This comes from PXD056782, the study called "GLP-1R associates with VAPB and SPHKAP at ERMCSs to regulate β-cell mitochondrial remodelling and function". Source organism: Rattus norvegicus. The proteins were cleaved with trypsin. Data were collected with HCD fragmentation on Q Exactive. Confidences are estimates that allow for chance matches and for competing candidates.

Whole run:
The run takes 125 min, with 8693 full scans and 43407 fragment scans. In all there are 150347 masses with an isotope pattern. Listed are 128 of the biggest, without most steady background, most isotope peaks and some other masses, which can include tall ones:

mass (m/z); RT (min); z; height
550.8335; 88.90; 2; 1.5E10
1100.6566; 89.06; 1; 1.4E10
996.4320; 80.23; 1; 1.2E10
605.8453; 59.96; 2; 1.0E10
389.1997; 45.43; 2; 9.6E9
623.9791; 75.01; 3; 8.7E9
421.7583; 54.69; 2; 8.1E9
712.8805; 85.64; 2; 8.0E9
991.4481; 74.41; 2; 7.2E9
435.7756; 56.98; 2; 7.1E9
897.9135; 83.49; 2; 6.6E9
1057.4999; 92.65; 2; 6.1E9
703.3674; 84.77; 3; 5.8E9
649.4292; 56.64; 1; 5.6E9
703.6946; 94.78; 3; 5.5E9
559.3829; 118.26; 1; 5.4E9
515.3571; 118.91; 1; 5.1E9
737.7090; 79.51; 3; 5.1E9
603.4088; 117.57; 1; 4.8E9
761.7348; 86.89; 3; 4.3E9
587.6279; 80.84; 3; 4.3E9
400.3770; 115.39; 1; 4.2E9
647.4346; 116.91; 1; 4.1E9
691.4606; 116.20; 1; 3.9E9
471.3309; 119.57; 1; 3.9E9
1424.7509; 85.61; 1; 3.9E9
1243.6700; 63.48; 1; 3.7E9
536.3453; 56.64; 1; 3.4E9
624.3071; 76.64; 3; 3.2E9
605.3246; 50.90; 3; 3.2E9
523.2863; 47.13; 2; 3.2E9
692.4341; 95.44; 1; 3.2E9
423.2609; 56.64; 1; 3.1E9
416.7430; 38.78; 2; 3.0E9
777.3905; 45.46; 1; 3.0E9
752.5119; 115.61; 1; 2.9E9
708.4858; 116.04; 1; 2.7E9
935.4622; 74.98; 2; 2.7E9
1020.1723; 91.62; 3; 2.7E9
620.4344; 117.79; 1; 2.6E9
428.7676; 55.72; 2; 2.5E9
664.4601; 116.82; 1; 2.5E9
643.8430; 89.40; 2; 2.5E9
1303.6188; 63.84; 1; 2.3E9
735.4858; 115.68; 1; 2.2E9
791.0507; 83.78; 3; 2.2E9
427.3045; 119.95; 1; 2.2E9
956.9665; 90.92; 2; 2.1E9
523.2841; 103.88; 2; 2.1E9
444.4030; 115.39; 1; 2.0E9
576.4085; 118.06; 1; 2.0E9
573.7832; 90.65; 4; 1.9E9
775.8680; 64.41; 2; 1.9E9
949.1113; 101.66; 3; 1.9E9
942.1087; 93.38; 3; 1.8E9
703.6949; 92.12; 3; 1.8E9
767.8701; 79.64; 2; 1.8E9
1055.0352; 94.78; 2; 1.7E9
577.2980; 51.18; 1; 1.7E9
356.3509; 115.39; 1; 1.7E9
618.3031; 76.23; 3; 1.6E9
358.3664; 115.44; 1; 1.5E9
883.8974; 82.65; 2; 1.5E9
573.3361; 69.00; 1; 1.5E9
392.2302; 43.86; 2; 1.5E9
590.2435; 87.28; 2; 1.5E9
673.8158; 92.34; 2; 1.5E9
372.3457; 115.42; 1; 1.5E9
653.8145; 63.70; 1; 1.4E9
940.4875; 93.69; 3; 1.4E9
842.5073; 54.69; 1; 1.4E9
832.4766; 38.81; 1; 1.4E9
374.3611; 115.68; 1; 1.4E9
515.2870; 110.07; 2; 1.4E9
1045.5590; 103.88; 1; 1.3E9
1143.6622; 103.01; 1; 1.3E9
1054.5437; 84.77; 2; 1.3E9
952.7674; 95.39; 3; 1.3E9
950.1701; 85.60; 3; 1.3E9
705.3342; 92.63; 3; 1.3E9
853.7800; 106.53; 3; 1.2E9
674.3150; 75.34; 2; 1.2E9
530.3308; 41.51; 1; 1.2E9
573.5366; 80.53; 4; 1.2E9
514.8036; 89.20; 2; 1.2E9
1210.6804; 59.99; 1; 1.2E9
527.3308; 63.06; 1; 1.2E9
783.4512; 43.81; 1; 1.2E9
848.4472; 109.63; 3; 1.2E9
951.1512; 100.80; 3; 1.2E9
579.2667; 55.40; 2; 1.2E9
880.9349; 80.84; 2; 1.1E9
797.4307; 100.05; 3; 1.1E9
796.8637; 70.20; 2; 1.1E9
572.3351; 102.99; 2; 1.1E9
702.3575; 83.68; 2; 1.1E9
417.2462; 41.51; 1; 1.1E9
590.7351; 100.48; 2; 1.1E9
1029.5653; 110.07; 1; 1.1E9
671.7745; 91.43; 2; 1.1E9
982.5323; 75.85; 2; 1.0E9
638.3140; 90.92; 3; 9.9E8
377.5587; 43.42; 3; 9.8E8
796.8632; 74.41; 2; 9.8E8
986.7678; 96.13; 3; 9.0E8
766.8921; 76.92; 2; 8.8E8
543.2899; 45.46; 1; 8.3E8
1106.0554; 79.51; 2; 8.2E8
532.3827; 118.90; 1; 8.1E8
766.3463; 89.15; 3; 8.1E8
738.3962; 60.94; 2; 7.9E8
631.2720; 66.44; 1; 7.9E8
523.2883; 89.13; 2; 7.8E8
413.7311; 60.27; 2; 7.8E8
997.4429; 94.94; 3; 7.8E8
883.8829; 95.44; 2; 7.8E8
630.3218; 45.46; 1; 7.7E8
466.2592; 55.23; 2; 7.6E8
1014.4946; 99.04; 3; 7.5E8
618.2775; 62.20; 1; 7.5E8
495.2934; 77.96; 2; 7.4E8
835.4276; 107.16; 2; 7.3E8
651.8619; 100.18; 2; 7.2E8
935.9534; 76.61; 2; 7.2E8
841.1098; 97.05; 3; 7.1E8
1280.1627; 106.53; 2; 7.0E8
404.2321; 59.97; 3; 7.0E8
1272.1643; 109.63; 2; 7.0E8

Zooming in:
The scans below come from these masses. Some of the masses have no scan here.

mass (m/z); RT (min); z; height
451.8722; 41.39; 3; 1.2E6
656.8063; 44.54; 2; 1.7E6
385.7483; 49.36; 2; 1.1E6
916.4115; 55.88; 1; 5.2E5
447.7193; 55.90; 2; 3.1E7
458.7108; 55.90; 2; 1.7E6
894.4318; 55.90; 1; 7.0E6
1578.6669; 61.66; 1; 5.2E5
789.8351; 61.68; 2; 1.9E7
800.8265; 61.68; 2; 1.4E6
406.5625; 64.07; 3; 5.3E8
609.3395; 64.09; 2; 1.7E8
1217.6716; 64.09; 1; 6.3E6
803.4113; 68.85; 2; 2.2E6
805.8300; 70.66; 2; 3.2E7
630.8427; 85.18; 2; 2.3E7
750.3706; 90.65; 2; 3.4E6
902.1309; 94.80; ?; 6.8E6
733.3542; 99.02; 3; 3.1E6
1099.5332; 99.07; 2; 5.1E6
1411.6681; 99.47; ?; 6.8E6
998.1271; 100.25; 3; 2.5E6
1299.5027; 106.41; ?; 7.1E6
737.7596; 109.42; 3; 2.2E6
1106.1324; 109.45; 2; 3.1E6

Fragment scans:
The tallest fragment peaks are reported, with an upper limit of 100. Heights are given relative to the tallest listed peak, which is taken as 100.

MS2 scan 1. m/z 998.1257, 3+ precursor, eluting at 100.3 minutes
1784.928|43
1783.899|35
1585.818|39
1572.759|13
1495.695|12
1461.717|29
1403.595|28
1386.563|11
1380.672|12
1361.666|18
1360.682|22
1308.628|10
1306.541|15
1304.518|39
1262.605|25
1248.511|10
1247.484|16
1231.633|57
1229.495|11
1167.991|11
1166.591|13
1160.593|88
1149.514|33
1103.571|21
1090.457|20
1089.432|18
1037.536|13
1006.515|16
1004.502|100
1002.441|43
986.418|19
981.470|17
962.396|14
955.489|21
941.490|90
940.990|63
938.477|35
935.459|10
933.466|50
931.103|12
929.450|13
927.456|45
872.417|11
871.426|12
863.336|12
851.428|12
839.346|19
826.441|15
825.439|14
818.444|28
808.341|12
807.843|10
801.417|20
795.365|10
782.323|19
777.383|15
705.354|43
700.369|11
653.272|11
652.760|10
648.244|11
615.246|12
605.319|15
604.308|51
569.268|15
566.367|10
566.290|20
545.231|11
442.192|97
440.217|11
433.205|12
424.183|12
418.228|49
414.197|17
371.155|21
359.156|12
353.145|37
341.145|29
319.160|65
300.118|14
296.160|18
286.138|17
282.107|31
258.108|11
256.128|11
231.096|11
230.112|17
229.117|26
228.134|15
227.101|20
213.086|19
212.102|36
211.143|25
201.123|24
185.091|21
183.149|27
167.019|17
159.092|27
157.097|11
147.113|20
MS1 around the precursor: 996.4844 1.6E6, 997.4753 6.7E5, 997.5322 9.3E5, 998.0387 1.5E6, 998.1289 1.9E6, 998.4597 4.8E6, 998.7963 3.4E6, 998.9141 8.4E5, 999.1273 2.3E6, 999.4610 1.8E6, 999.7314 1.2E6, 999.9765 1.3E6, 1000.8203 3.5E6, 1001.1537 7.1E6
First choice: DPSAAPNEGFCSAGVQTEAGVADLTWVGDK
Conf.: secure
Peaks accounted for: 147.113 -> y1 | 319.160 -> y3 | 418.228 -> y4 | 604.308 -> y5 | 705.354 -> y6 | 818.444 -> y7 | 933.466 -> y8 | 1004.502 -> y9 | 1103.571 -> y10 | 1160.593 -> y11 | 1231.633 -> y12 | 1360.682 -> y13 | 1461.717 -> y14 | 213.086 -> b2 | 300.118 -> b3 | 371.155 -> b4 | 442.192 -> b5 | 782.323 -> b8 | 839.346 -> b9 | 986.418 -> b10 | 1089.432 -> b11 | 1304.518 -> b14 | 1403.595 -> b15 | 801.417 -> y7-17 | 1572.759 -> y15-17 | 282.107 -> b3-18 | 353.145 -> b4-18 | 424.183 -> b5-18 | 1229.495 -> b13-18 | 1386.563 -> b15-17 | 185.091 -> a2 | 414.197 -> a5 | 157.097 -> internal-GV | 201.123 -> internal-DL-28 | 212.102 -> internal-PN | 228.134 -> internal-VQ | 229.117 -> internal-DL | 230.112 -> internal-QT | 231.096 -> internal-TE | 256.128 -> internal-PSA | 258.108 -> internal-EAG | 286.138 -> internal-VAD | 341.145 -> internal-PNE | 359.156 -> internal-QTE | 545.231 -> internal-PNEGF | 648.244 -> internal-PNEGFC | 159.092 -> imm. W

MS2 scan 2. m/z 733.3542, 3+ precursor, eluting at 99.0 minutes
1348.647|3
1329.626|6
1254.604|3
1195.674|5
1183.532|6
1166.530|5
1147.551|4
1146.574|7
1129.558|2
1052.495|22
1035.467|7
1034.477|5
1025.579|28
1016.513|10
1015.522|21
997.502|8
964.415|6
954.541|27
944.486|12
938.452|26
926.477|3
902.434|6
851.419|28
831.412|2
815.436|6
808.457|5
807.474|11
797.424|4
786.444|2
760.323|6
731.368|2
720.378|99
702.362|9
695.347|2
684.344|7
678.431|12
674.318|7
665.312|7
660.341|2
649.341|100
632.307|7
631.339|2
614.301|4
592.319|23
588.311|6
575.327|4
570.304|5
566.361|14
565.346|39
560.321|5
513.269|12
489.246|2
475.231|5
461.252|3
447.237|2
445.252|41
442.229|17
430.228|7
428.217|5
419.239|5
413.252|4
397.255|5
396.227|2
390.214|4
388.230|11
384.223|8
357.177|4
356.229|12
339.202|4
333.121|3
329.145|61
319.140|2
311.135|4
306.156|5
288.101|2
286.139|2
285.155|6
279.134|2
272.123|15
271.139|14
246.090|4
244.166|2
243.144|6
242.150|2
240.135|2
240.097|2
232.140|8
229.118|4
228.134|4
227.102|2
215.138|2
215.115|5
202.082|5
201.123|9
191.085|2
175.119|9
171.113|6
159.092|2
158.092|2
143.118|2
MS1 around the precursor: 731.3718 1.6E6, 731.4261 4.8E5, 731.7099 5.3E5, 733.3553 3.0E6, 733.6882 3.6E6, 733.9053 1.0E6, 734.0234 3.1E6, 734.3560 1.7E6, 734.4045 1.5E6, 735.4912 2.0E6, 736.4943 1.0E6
First choice: IGGGVGFGGLEAMNSMAGFGGVGR
Conf.: secure
Peaks accounted for: 175.119 -> y1 | 232.140 -> y2 | 388.230 -> y4 | 445.252 -> y5 | 592.319 -> y6 | 649.341 -> y7 | 720.378 -> y8 | 851.419 -> y9 | 938.452 -> y10 | 1052.495 -> y11 | 1183.532 -> y12 | 171.113 -> b2 | 228.134 -> b3 | 285.155 -> b4 | 384.223 -> b5 | 588.311 -> b7 | 702.362 -> b9 | 815.436 -> b10 | 944.486 -> b11 | 1015.522 -> b12 | 1146.574 -> b13 | 158.092 -> y1-17 | 215.115 -> y2-17 | 632.307 -> y7-17 | 1034.477 -> y11-18 | 1035.467 -> y11-17 | 570.304 -> b7-18 | 684.344 -> b9-18 | 797.424 -> b10-18 | 926.477 -> b11-18 | 997.502 -> b12-18 | 1329.626 -> b15-18 | 143.118 -> a2 | 356.229 -> a5 | 560.321 -> a7 | 202.082 -> internal-NS | 246.090 -> internal-MN | 271.139 -> internal-GGGV | 319.140 -> internal-GFGG | 333.121 -> internal-MNS | 357.177 -> internal-GGLE

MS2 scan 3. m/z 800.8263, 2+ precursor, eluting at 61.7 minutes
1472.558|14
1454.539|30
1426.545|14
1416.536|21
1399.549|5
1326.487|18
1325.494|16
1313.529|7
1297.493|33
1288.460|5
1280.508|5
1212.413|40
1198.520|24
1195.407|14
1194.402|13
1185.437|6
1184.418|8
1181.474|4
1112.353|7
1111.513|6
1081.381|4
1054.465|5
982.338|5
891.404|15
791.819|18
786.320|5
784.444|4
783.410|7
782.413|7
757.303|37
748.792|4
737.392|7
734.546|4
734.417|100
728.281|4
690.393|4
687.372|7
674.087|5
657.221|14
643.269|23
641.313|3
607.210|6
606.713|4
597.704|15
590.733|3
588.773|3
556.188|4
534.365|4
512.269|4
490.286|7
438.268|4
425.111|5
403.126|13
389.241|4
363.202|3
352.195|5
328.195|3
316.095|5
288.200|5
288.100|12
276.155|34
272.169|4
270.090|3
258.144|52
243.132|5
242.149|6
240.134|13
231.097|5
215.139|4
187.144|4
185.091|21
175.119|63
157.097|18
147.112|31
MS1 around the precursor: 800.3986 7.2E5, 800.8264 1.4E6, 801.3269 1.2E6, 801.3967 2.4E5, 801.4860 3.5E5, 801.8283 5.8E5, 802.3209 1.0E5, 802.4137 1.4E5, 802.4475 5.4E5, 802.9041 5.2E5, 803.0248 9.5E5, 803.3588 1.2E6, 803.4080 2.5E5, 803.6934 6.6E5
First choice: SPCDSGYSYETIEK with a sodium ion in place of a proton (+21.982 Da); the site is not settled
Conf.: probable
Peaks accounted for: 147.112 -> y1 | 276.155 -> y2 | 389.241 -> y3 | 490.286 -> y4 | 641.313 -> y5 | 891.404 -> y7 | 1054.465 -> y8 | 1198.520 -> y10 | 1313.529 -> y11 | 1416.536 -> y12 | 757.303 -> y13^2+ | 185.091 -> b2 | 288.100 -> b3 | 403.126 -> b4 | 1212.413 -> b11 | 1325.494 -> b12 | 1454.539 -> b13 | 258.144 -> y2-18 | 748.792 -> y13-17^2+ | 270.090 -> b3-18 | 1194.402 -> b11-18 | 157.097 -> a2 | 1184.418 -> a11 | 1297.493 -> a12 | 1426.545 -> a13 | 791.819 -> precursor-18^2+ | 187.144 -> internal-TI-28 | 215.139 -> internal-TI | 243.132 -> internal-IE | 316.095 -> internal-PCD | 1195.407 -> b11-18 isotope | 1326.487 -> b12 isotope

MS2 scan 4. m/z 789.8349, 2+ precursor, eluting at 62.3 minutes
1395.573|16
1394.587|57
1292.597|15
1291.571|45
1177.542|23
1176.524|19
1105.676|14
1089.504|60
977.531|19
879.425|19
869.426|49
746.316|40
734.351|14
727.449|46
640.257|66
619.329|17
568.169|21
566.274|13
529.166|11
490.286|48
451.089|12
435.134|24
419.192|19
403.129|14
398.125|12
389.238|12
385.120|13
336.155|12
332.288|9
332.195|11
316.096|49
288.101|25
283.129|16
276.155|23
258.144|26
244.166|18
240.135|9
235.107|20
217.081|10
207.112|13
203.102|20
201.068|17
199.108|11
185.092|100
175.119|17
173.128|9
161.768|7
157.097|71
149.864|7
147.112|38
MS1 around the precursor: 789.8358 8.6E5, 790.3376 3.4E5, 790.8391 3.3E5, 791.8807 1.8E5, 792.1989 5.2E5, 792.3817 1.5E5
Compared with scan 3, this peptide measures about 21.98 Da lighter. Shared peaks include that scan's b2, b3, b4, y1, y2, y3 and y4. Shifted by that mass, divided by the ion's charge: that scan's y5 to 619.329, y7 to 869.426, y10 to 1176.524, y11 to 1291.571, y13^2+ to 746.316.
First choice: SPCDSGYSYETIEK
Conf.: secure
Peaks accounted for: 147.112 -> y1 | 276.155 -> y2 | 389.238 -> y3 | 490.286 -> y4 | 619.329 -> y5 | 869.426 -> y7 | 1089.504 -> y9 | 1176.524 -> y10 | 1291.571 -> y11 | 1394.587 -> y12 | 746.316 -> y13^2+ | 185.092 -> b2 | 288.101 -> b3 | 403.129 -> b4 | 258.144 -> y2-18 | 385.120 -> b4-18 | 529.166 -> b6-18 | 157.097 -> a2 | 201.068 -> internal-PC | 316.096 -> internal-PCD

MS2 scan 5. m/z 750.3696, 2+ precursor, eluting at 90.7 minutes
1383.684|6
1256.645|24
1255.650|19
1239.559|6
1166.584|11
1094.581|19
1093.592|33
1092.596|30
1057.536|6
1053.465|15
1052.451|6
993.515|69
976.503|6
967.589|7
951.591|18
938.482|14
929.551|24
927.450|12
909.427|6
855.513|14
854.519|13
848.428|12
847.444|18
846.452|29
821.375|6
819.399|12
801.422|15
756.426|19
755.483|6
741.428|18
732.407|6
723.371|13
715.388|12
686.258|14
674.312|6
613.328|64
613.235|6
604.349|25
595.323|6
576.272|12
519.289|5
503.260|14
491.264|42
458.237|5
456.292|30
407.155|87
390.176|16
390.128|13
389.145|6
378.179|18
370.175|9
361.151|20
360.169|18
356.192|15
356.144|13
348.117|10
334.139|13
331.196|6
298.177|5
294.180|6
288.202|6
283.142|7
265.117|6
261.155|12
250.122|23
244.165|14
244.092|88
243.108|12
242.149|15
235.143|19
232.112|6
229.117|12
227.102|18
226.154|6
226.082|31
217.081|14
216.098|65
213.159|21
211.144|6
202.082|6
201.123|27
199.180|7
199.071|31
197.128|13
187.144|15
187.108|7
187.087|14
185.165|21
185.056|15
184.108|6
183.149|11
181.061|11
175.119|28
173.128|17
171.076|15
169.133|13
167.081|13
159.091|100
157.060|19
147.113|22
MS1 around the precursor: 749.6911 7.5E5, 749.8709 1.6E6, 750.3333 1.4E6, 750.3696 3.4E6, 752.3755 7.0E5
First choice: NEYVFNQLLQCK picked at isotope +1
Conf.: probable
Peaks accounted for: 147.113 -> y1 | 250.122 -> y2 | 378.179 -> y3 | 491.264 -> y4 | 604.349 -> y5 | 732.407 -> y6 | 846.452 -> y7 | 993.515 -> y8 | 1255.650 -> y10 | 244.092 -> b2 | 407.155 -> b3 | 232.112 -> y2-18 | 360.169 -> y3-18 | 361.151 -> y3-17 | 226.082 -> b2-18 | 389.145 -> b3-18 | 390.128 -> b3-17 | 216.098 -> a2 | 356.192 -> internal-NQL | 390.176 -> internal-FNQ | 503.260 -> internal-FNQL | 1256.645 -> y10 isotope

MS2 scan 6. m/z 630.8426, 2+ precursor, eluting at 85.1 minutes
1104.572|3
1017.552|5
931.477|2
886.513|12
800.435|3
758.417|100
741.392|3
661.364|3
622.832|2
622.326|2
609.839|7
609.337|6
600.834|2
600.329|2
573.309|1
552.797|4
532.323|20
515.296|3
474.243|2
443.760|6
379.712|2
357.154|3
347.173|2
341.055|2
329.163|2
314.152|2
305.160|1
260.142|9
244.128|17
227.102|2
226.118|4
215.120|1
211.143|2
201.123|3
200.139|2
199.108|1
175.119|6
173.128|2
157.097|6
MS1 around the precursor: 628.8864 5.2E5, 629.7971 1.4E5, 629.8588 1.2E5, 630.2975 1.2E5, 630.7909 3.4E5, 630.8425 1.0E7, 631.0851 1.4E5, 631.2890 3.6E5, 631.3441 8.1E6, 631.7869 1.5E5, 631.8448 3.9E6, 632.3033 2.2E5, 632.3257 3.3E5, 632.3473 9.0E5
First choice: [+43.0058]-LSMKPEPLFR
Conf.: probable
Peaks accounted for: 175.119 -> y1 | 532.323 -> y4 | 661.364 -> y5 | 758.417 -> y6 | 379.712 -> y6^2+ | 886.513 -> y7 | 443.760 -> y7^2+ | 1017.552 -> y8 | 552.797 -> y9^2+ | 157.097 -> b1 | 244.128 -> b2 | 305.160 -> y2-17 | 515.296 -> y4-17 | 741.392 -> y6-17 | 226.118 -> b2-18 | 357.154 -> b3-18 | 347.173 -> a3 | 622.326 -> precursor-17^2+ | 199.108 -> internal-PE-28 | 211.143 -> internal-PL | 227.102 -> internal-PE | 260.142 -> internal-MK | 622.832 -> precursor-17^2+ isotope

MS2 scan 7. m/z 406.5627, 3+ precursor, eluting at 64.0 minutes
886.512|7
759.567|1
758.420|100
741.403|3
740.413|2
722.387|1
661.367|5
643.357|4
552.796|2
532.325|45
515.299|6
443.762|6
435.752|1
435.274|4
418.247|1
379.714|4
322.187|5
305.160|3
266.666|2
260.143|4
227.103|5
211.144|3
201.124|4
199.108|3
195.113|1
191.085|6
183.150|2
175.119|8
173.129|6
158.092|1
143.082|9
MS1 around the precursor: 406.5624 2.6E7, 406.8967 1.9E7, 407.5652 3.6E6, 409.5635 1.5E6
Relative to scan 6, the neutral mass is about 43.00 Da lighter. The peaks in common include that scan's y1, y4, y5, y6, y6^2+, y7, y7^2+ and y9^2+. Moved by the same mass: scan 6's b2 to 201.124.
First choice: LSMKPEPLFR
Conf.: secure
Peaks accounted for: 175.119 -> y1 | 322.187 -> y2 | 435.274 -> y3 | 532.325 -> y4 | 266.666 -> y4^2+ | 661.367 -> y5 | 758.420 -> y6 | 379.714 -> y6^2+ | 886.512 -> y7 | 443.762 -> y7^2+ | 552.796 -> y9^2+ | 201.124 -> b2 | 158.092 -> y1-17 | 305.160 -> y2-17 | 418.247 -> y3-17 | 515.299 -> y4-17 | 643.357 -> y5-18 | 740.413 -> y6-18 | 173.129 -> a2 | 183.150 -> internal-PL-28 | 199.108 -> internal-PE-28 | 211.144 -> internal-PL | 227.103 -> internal-PE | 260.143 -> internal-MK

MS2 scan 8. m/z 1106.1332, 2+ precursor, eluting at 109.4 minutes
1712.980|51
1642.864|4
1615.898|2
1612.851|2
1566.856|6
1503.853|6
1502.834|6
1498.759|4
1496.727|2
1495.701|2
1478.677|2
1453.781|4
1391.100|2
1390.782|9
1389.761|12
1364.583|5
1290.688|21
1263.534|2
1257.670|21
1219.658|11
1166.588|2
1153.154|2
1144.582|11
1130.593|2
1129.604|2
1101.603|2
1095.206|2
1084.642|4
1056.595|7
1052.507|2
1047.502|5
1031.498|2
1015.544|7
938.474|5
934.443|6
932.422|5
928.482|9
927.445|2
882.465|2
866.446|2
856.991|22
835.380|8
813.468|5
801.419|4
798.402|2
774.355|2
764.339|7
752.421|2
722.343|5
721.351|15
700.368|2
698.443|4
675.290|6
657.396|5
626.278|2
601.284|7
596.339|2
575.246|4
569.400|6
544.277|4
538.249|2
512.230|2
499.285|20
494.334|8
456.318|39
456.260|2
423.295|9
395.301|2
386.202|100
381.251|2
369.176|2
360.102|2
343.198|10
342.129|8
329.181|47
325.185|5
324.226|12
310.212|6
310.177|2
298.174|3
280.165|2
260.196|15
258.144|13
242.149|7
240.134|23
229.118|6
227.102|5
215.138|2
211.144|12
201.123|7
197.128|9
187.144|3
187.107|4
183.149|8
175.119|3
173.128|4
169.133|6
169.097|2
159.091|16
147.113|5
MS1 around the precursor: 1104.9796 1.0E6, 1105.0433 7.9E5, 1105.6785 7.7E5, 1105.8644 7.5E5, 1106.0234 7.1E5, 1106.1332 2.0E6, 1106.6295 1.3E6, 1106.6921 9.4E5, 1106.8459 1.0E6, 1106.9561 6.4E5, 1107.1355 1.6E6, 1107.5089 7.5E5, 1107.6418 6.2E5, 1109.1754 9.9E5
First choice: [+43.0058]-TLAGLPLLVAYKDDEIPVLK
Conf.: probable
Peaks accounted for: 147.113 -> y1 | 260.196 -> y2 | 456.318 -> y4 | 569.400 -> y5 | 698.443 -> y6 | 813.468 -> y7 | 1056.595 -> y9 | 1219.658 -> y10 | 1290.688 -> y11 | 1389.761 -> y12 | 1502.834 -> y13 | 1712.980 -> y15 | 856.991 -> y15^2+ | 258.144 -> b2 | 329.181 -> b3 | 386.202 -> b4 | 499.285 -> b5 | 596.339 -> b6 | 1642.864 -> b15 | 240.134 -> b2-18 | 169.133 -> internal-PV-28 | 183.149 -> internal-LP-28 | 197.128 -> internal-PV | 211.144 -> internal-LP | 242.149 -> internal-LAG | 310.212 -> internal-IPV | 324.226 -> internal-LPL | 360.102 -> internal-DDE | 381.251 -> internal-GLPL | 423.295 -> internal-PLLV | 494.334 -> internal-PLLVA | 657.396 -> internal-PLLVAY

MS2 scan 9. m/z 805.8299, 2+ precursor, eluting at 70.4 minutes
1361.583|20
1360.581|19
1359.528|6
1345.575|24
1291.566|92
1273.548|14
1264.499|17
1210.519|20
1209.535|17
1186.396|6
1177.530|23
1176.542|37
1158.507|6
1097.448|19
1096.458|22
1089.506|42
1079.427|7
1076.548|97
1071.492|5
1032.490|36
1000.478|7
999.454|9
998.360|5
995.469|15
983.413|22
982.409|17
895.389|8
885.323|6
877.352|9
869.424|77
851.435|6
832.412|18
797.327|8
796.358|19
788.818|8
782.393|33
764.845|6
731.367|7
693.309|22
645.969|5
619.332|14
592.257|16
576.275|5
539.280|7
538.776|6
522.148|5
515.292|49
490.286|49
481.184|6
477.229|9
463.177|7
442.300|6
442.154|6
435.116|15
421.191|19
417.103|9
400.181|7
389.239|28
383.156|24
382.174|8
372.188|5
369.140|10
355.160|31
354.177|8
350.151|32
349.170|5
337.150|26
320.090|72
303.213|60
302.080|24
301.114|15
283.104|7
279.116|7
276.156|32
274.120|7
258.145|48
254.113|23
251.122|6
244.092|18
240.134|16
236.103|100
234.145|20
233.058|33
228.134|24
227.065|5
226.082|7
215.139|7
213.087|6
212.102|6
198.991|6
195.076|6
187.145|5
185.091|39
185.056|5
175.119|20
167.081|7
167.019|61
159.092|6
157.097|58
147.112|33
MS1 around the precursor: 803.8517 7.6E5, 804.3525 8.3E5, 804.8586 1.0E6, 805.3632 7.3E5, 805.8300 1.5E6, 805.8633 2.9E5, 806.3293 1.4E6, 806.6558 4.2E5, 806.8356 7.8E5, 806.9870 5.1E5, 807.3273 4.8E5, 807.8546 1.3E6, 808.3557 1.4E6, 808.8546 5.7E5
Against scan 4, this peptide measures about 31.99 Da heavier. Shared peaks include that scan's y2, y3, y4, y5, y7, y9, y10 and y11. Moved by the same mass: scan 4's b3 to 320.090, b4 to 435.116.
First choice: SPC[+31.9898]DSGYSYETIEK
Conf.: probable
Peaks accounted for: 147.112 -> y1 | 276.156 -> y2 | 389.239 -> y3 | 490.286 -> y4 | 619.332 -> y5 | 782.393 -> y6 | 869.424 -> y7 | 1032.490 -> y8 | 1089.506 -> y9 | 1176.542 -> y10 | 1291.566 -> y11 | 185.091 -> b2 | 320.090 -> b3 | 435.116 -> b4 | 522.148 -> b5 | 258.145 -> y2-18 | 1071.492 -> y9-18 | 1273.548 -> y11-18 | 167.081 -> b2-18 | 302.080 -> b3-18 | 417.103 -> b4-18 | 157.097 -> a2

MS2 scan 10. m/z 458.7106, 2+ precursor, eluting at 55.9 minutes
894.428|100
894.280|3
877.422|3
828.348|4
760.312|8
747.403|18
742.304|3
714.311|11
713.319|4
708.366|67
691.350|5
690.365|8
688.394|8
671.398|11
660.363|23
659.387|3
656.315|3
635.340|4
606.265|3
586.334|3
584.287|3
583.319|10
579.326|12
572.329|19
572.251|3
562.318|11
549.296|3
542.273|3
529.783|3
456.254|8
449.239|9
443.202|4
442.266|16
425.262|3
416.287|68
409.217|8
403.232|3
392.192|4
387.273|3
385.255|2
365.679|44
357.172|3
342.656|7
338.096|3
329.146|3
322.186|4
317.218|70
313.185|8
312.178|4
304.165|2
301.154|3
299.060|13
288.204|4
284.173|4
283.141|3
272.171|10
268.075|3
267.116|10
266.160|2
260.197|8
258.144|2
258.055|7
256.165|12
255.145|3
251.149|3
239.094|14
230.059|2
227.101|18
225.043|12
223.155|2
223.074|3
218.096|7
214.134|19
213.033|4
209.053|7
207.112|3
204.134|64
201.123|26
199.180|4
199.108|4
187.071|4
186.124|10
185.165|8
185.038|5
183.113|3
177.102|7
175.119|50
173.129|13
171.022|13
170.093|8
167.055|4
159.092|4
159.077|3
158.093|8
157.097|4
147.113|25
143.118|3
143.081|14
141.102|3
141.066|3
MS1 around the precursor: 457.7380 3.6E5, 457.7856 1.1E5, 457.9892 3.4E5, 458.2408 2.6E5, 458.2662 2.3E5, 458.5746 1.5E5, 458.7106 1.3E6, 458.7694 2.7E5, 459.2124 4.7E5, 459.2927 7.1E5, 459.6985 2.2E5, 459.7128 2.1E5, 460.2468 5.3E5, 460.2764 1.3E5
First choice: ADEGISFR, carrying a sodium ion in place of a proton (+21.982 Da) at an undetermined site
Conf.: probable
Peaks accounted for: 175.119 -> y1 | 322.186 -> y2 | 409.217 -> y3 | 579.326 -> y5 | 708.366 -> y6 | 209.053 -> b2 | 338.096 -> b3 | 742.304 -> b7 | 158.093 -> y1-17 | 392.192 -> y3-17 | 690.365 -> y6-18 | 691.350 -> y6-17 | 828.348 -> y7-17 | 714.311 -> a7

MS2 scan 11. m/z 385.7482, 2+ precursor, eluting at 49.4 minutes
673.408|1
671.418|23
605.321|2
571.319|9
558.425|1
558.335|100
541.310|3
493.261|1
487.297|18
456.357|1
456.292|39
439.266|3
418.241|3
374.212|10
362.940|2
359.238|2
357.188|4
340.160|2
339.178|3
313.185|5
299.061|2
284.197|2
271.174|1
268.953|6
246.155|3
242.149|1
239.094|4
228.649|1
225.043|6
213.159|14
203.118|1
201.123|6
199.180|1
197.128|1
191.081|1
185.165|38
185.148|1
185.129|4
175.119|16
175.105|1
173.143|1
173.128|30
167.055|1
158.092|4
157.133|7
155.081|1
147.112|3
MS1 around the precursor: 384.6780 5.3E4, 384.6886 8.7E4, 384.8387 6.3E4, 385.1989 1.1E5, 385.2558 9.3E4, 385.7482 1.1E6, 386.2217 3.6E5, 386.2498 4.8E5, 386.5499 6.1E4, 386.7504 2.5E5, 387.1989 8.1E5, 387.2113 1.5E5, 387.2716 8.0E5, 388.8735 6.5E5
First choice: VLAIQAR
Conf.: uncertain
Alternative assignments: VLALQAR, uncertain
The sequence fits with Ile and with Leu.
Peaks accounted for (top candidate): 175.119 -> y1 | 246.155 -> y2 | 374.212 -> y3 | 487.297 -> y4 | 558.335 -> y5 | 671.418 -> y6 | 213.159 -> b2 | 284.197 -> b3 | 158.092 -> y1-17 | 357.188 -> y3-17 | 541.310 -> y5-17 | 185.165 -> a2 | 157.133 -> internal-LA-28 | 185.129 -> internal-LA | 242.149 -> internal-IQ | 313.185 -> internal-AIQ

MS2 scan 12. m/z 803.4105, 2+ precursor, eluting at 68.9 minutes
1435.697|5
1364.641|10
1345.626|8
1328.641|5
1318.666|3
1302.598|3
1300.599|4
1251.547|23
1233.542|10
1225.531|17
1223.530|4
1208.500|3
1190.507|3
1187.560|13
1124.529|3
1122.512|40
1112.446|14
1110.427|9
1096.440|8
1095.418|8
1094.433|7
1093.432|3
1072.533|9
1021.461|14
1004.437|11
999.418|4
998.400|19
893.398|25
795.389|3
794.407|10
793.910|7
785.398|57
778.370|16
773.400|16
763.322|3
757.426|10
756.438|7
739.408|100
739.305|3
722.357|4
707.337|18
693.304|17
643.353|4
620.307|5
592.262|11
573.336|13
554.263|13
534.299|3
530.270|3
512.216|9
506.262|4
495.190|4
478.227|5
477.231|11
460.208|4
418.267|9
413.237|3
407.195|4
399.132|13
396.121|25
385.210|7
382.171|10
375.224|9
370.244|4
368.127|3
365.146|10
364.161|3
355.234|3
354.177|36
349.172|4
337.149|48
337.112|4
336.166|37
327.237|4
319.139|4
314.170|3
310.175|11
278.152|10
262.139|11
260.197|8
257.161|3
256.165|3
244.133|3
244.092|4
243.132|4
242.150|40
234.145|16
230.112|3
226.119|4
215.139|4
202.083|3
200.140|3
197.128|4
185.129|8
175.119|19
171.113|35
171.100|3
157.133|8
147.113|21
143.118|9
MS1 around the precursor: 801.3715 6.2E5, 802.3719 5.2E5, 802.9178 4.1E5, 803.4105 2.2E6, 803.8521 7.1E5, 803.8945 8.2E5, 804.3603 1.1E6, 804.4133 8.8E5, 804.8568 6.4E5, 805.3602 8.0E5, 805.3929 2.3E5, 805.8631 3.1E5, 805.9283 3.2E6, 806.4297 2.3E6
First choice: REPFLLSGGDDGTLK picked at isotope +1
Conf.: probable
Peaks accounted for: 147.113 -> y1 | 260.197 -> y2 | 418.267 -> y4 | 530.270 -> b4 | 643.353 -> b5 | 756.438 -> b6 | 1072.533 -> b10 | 1187.560 -> b11 | 1345.626 -> b13 | 739.408 -> b6-17 | 413.237 -> b7-18^2+ | 793.910 -> precursor-18^2+ | 794.407 -> precursor-17^2+

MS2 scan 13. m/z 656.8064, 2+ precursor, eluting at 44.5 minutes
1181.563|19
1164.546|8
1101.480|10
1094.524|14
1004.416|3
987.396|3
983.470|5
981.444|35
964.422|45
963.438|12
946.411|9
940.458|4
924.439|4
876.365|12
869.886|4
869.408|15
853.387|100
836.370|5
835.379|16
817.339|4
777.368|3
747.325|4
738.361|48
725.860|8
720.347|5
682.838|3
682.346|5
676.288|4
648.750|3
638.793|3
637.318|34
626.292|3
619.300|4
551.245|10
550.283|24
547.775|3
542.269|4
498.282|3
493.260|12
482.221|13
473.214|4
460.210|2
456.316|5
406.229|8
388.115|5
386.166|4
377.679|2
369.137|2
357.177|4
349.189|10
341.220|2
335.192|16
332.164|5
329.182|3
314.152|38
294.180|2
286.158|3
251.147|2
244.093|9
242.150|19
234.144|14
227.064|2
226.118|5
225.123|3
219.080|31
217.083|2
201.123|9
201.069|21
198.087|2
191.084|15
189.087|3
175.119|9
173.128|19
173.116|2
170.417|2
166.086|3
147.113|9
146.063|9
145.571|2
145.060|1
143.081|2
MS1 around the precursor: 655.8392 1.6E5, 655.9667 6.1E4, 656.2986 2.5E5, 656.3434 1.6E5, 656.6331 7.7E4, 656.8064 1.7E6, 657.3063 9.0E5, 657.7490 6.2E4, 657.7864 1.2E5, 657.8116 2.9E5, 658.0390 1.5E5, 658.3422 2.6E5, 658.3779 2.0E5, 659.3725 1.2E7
First choice: MSLQDTSGSATSK
Conf.: secure
Peaks accounted for: 147.113 -> y1 | 234.144 -> y2 | 335.192 -> y3 | 406.229 -> y4 | 493.260 -> y5 | 550.283 -> y6 | 637.318 -> y7 | 738.361 -> y8 | 853.387 -> y9 | 981.444 -> y10 | 1094.524 -> y11 | 547.775 -> y11^2+ | 1181.563 -> y12 | 219.080 -> b2 | 332.164 -> b3 | 619.300 -> y7-18 | 720.347 -> y8-18 | 835.379 -> y9-18 | 963.438 -> y10-18 | 964.422 -> y10-17 | 482.221 -> y10-18^2+ | 1164.546 -> y12-17 | 201.069 -> b2-18 | 314.152 -> b3-18 | 191.084 -> a2 | 145.060 -> internal-SG | 173.128 -> internal-SL-28 | 189.087 -> internal-TS | 201.123 -> internal-SL | 217.083 -> internal-DT | 242.150 -> internal-LQ | 244.093 -> internal-QD | 329.182 -> internal-SLQ | 357.177 -> internal-LQD

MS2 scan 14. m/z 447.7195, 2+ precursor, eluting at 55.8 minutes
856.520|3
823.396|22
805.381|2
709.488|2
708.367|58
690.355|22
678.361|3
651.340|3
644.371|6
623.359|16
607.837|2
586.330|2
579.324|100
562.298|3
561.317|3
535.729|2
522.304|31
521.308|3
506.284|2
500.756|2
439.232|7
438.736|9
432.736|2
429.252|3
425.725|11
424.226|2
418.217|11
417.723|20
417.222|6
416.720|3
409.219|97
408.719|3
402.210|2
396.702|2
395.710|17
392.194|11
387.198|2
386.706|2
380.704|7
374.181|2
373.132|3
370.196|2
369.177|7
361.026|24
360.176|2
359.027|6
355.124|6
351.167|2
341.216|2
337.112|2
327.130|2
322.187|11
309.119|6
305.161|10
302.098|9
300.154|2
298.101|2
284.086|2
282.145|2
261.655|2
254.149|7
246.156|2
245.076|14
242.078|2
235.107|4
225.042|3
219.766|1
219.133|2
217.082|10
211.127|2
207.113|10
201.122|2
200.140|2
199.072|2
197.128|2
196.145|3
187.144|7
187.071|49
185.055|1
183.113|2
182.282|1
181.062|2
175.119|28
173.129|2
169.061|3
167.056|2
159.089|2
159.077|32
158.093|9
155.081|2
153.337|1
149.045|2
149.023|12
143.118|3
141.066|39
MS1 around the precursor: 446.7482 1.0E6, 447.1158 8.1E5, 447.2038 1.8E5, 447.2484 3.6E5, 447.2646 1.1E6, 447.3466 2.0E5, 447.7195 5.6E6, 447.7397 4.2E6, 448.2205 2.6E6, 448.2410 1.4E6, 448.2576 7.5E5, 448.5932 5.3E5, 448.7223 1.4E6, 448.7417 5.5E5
Compared with scan 10, this peptide measures about 21.98 Da lighter. The peaks in common include that scan's y1, y2, y3, y5 and y6. Shifted by that mass: scan 10's b2 to 187.071.
First choice: ADEGISFR
Conf.: secure
Peaks accounted for: 175.119 -> y1 | 322.187 -> y2 | 409.219 -> y3 | 522.304 -> y4 | 261.655 -> y4^2+ | 579.324 -> y5 | 708.367 -> y6 | 823.396 -> y7 | 187.071 -> b2 | 373.132 -> b4 | 158.093 -> y1-17 | 305.161 -> y2-17 | 392.194 -> y3-17 | 561.317 -> y5-18 | 562.298 -> y5-17 | 690.355 -> y6-18 | 805.381 -> y7-18 | 169.061 -> b2-18 | 298.101 -> b3-18 | 355.124 -> b4-18 | 159.077 -> a2 | 173.129 -> internal-IS-28 | 183.113 -> internal-IS-18 | 201.122 -> internal-IS | 207.113 -> internal-SF-28 | 217.082 -> internal-DE-28 | 235.107 -> internal-SF | 245.076 -> internal-DE | 282.145 -> internal-EGI-18 | 284.086 -> internal-DEG-18 | 300.154 -> internal-EGI | 302.098 -> internal-DEG

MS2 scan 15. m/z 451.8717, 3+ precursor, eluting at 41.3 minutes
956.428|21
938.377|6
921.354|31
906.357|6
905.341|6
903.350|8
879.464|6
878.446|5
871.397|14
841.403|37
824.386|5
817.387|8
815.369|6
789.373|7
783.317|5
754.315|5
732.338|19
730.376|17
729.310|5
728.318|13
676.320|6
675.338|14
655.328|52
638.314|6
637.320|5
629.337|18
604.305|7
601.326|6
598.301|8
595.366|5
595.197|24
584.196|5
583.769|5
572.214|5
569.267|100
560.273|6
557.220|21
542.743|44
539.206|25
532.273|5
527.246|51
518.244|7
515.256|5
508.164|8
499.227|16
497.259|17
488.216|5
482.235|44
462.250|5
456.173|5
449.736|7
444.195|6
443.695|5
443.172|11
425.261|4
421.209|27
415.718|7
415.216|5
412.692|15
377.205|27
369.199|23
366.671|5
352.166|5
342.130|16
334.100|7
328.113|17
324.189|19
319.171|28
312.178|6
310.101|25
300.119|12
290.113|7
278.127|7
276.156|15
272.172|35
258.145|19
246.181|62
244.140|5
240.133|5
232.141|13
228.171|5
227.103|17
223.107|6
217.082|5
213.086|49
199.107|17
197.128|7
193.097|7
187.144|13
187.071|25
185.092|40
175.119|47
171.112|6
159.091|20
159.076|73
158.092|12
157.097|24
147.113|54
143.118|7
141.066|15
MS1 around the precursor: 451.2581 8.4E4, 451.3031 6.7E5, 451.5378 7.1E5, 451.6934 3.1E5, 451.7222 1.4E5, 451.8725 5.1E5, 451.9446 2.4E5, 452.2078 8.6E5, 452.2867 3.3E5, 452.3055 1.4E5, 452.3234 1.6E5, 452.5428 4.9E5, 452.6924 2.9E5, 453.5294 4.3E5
First choice: SPDPDWGTQHGR picked at isotope +1
Conf.: secure
Peaks accounted for: 175.119 -> y1 | 232.141 -> y2 | 369.199 -> y3 | 497.259 -> y4 | 598.301 -> y5 | 655.328 -> y6 | 841.403 -> y7 | 421.209 -> y7^2+ | 956.428 -> y8 | 527.246 -> y9^2+ | 185.092 -> b2 | 300.119 -> b3 | 158.092 -> y1-17 | 637.320 -> y6-18 | 824.386 -> y7-17 | 412.692 -> y7-17^2+ | 518.244 -> y9-18^2+ | 157.097 -> a2 | 328.113 -> internal-DPD | 159.091 -> imm. W

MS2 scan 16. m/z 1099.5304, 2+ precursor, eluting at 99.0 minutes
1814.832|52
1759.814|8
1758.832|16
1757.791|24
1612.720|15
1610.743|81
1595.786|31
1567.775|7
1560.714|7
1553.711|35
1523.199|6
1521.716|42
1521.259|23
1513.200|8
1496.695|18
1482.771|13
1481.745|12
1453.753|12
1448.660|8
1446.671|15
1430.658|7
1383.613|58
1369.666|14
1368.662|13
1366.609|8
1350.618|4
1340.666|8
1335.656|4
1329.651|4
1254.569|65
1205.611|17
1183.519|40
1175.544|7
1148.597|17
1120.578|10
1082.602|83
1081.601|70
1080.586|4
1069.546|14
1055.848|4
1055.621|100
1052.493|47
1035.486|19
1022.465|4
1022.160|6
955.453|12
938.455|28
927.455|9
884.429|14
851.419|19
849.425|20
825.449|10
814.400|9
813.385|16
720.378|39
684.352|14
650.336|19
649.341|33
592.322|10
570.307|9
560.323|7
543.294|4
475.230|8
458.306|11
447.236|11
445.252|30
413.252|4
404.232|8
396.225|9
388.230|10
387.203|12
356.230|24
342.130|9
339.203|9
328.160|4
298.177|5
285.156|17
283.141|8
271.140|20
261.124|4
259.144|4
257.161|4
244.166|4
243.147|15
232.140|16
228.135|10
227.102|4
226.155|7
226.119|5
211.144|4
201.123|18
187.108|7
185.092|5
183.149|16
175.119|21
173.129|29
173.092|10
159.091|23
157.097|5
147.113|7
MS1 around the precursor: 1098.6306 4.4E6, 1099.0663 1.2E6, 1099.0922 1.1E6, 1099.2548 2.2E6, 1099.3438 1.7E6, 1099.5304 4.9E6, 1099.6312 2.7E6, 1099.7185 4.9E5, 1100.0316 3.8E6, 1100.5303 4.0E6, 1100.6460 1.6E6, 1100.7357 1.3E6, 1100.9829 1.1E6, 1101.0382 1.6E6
Same neutral mass as scan 2, in a different charge state and at about the same time. The peaks in common include that scan's y4, y5, y6, y7, y8, y9, y10 and y11.
First choice: IGGGVGFGGLEAMNSMAGFGGVGR
Conf.: secure
Peaks accounted for: 175.119 -> y1 | 232.140 -> y2 | 388.230 -> y4 | 445.252 -> y5 | 592.322 -> y6 | 649.341 -> y7 | 720.378 -> y8 | 851.419 -> y9 | 938.455 -> y10 | 1052.493 -> y11 | 1254.569 -> y13 | 1383.613 -> y14 | 1496.695 -> y15 | 1553.711 -> y16 | 1610.743 -> y17 | 1814.832 -> y19 | 228.135 -> b3 | 285.156 -> b4 | 570.307 -> b7-18 | 684.352 -> b9-18 | 257.161 -> a4 | 157.097 -> internal-GV | 271.140 -> internal-GGGV

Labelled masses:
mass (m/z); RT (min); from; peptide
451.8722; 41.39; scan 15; SPDPDWGTQHGR picked at isotope +1
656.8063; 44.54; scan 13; MSLQDTSGSATSK
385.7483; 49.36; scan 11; VLAIQAR (I or L uncertain)
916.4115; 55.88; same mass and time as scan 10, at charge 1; ADEGISFR and a sodium ion in place of a proton (+21.982 Da), position not fixed by the fragments
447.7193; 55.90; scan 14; ADEGISFR
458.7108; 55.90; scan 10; ADEGISFR plus a sodium ion in place of a proton (+21.982 Da), site not determined
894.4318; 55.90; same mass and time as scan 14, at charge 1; ADEGISFR
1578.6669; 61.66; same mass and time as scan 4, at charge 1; SPCDSGYSYETIEK
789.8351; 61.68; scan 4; SPCDSGYSYETIEK
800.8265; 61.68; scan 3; SPCDSGYSYETIEK + a sodium ion in place of a proton (+21.982 Da) (site open)
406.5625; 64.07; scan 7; LSMKPEPLFR
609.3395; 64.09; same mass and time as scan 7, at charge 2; LSMKPEPLFR
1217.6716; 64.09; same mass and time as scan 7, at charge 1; LSMKPEPLFR
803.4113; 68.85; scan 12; REPFLLSGGDDGTLK picked at isotope +1
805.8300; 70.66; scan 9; SPC[+31.9898]DSGYSYETIEK
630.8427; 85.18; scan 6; [+43.0058]-LSMKPEPLFR
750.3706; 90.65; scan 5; NEYVFNQLLQCK picked at isotope +1
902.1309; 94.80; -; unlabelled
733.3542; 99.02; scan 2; IGGGVGFGGLEAMNSMAGFGGVGR
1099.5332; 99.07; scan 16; IGGGVGFGGLEAMNSMAGFGGVGR
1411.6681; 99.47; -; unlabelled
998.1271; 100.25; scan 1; DPSAAPNEGFCSAGVQTEAGVADLTWVGDK
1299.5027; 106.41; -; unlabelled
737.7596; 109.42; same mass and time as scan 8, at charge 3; [+43.0058]-TLAGLPLLVAYKDDEIPVLK
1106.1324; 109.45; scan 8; [+43.0058]-TLAGLPLLVAYKDDEIPVLK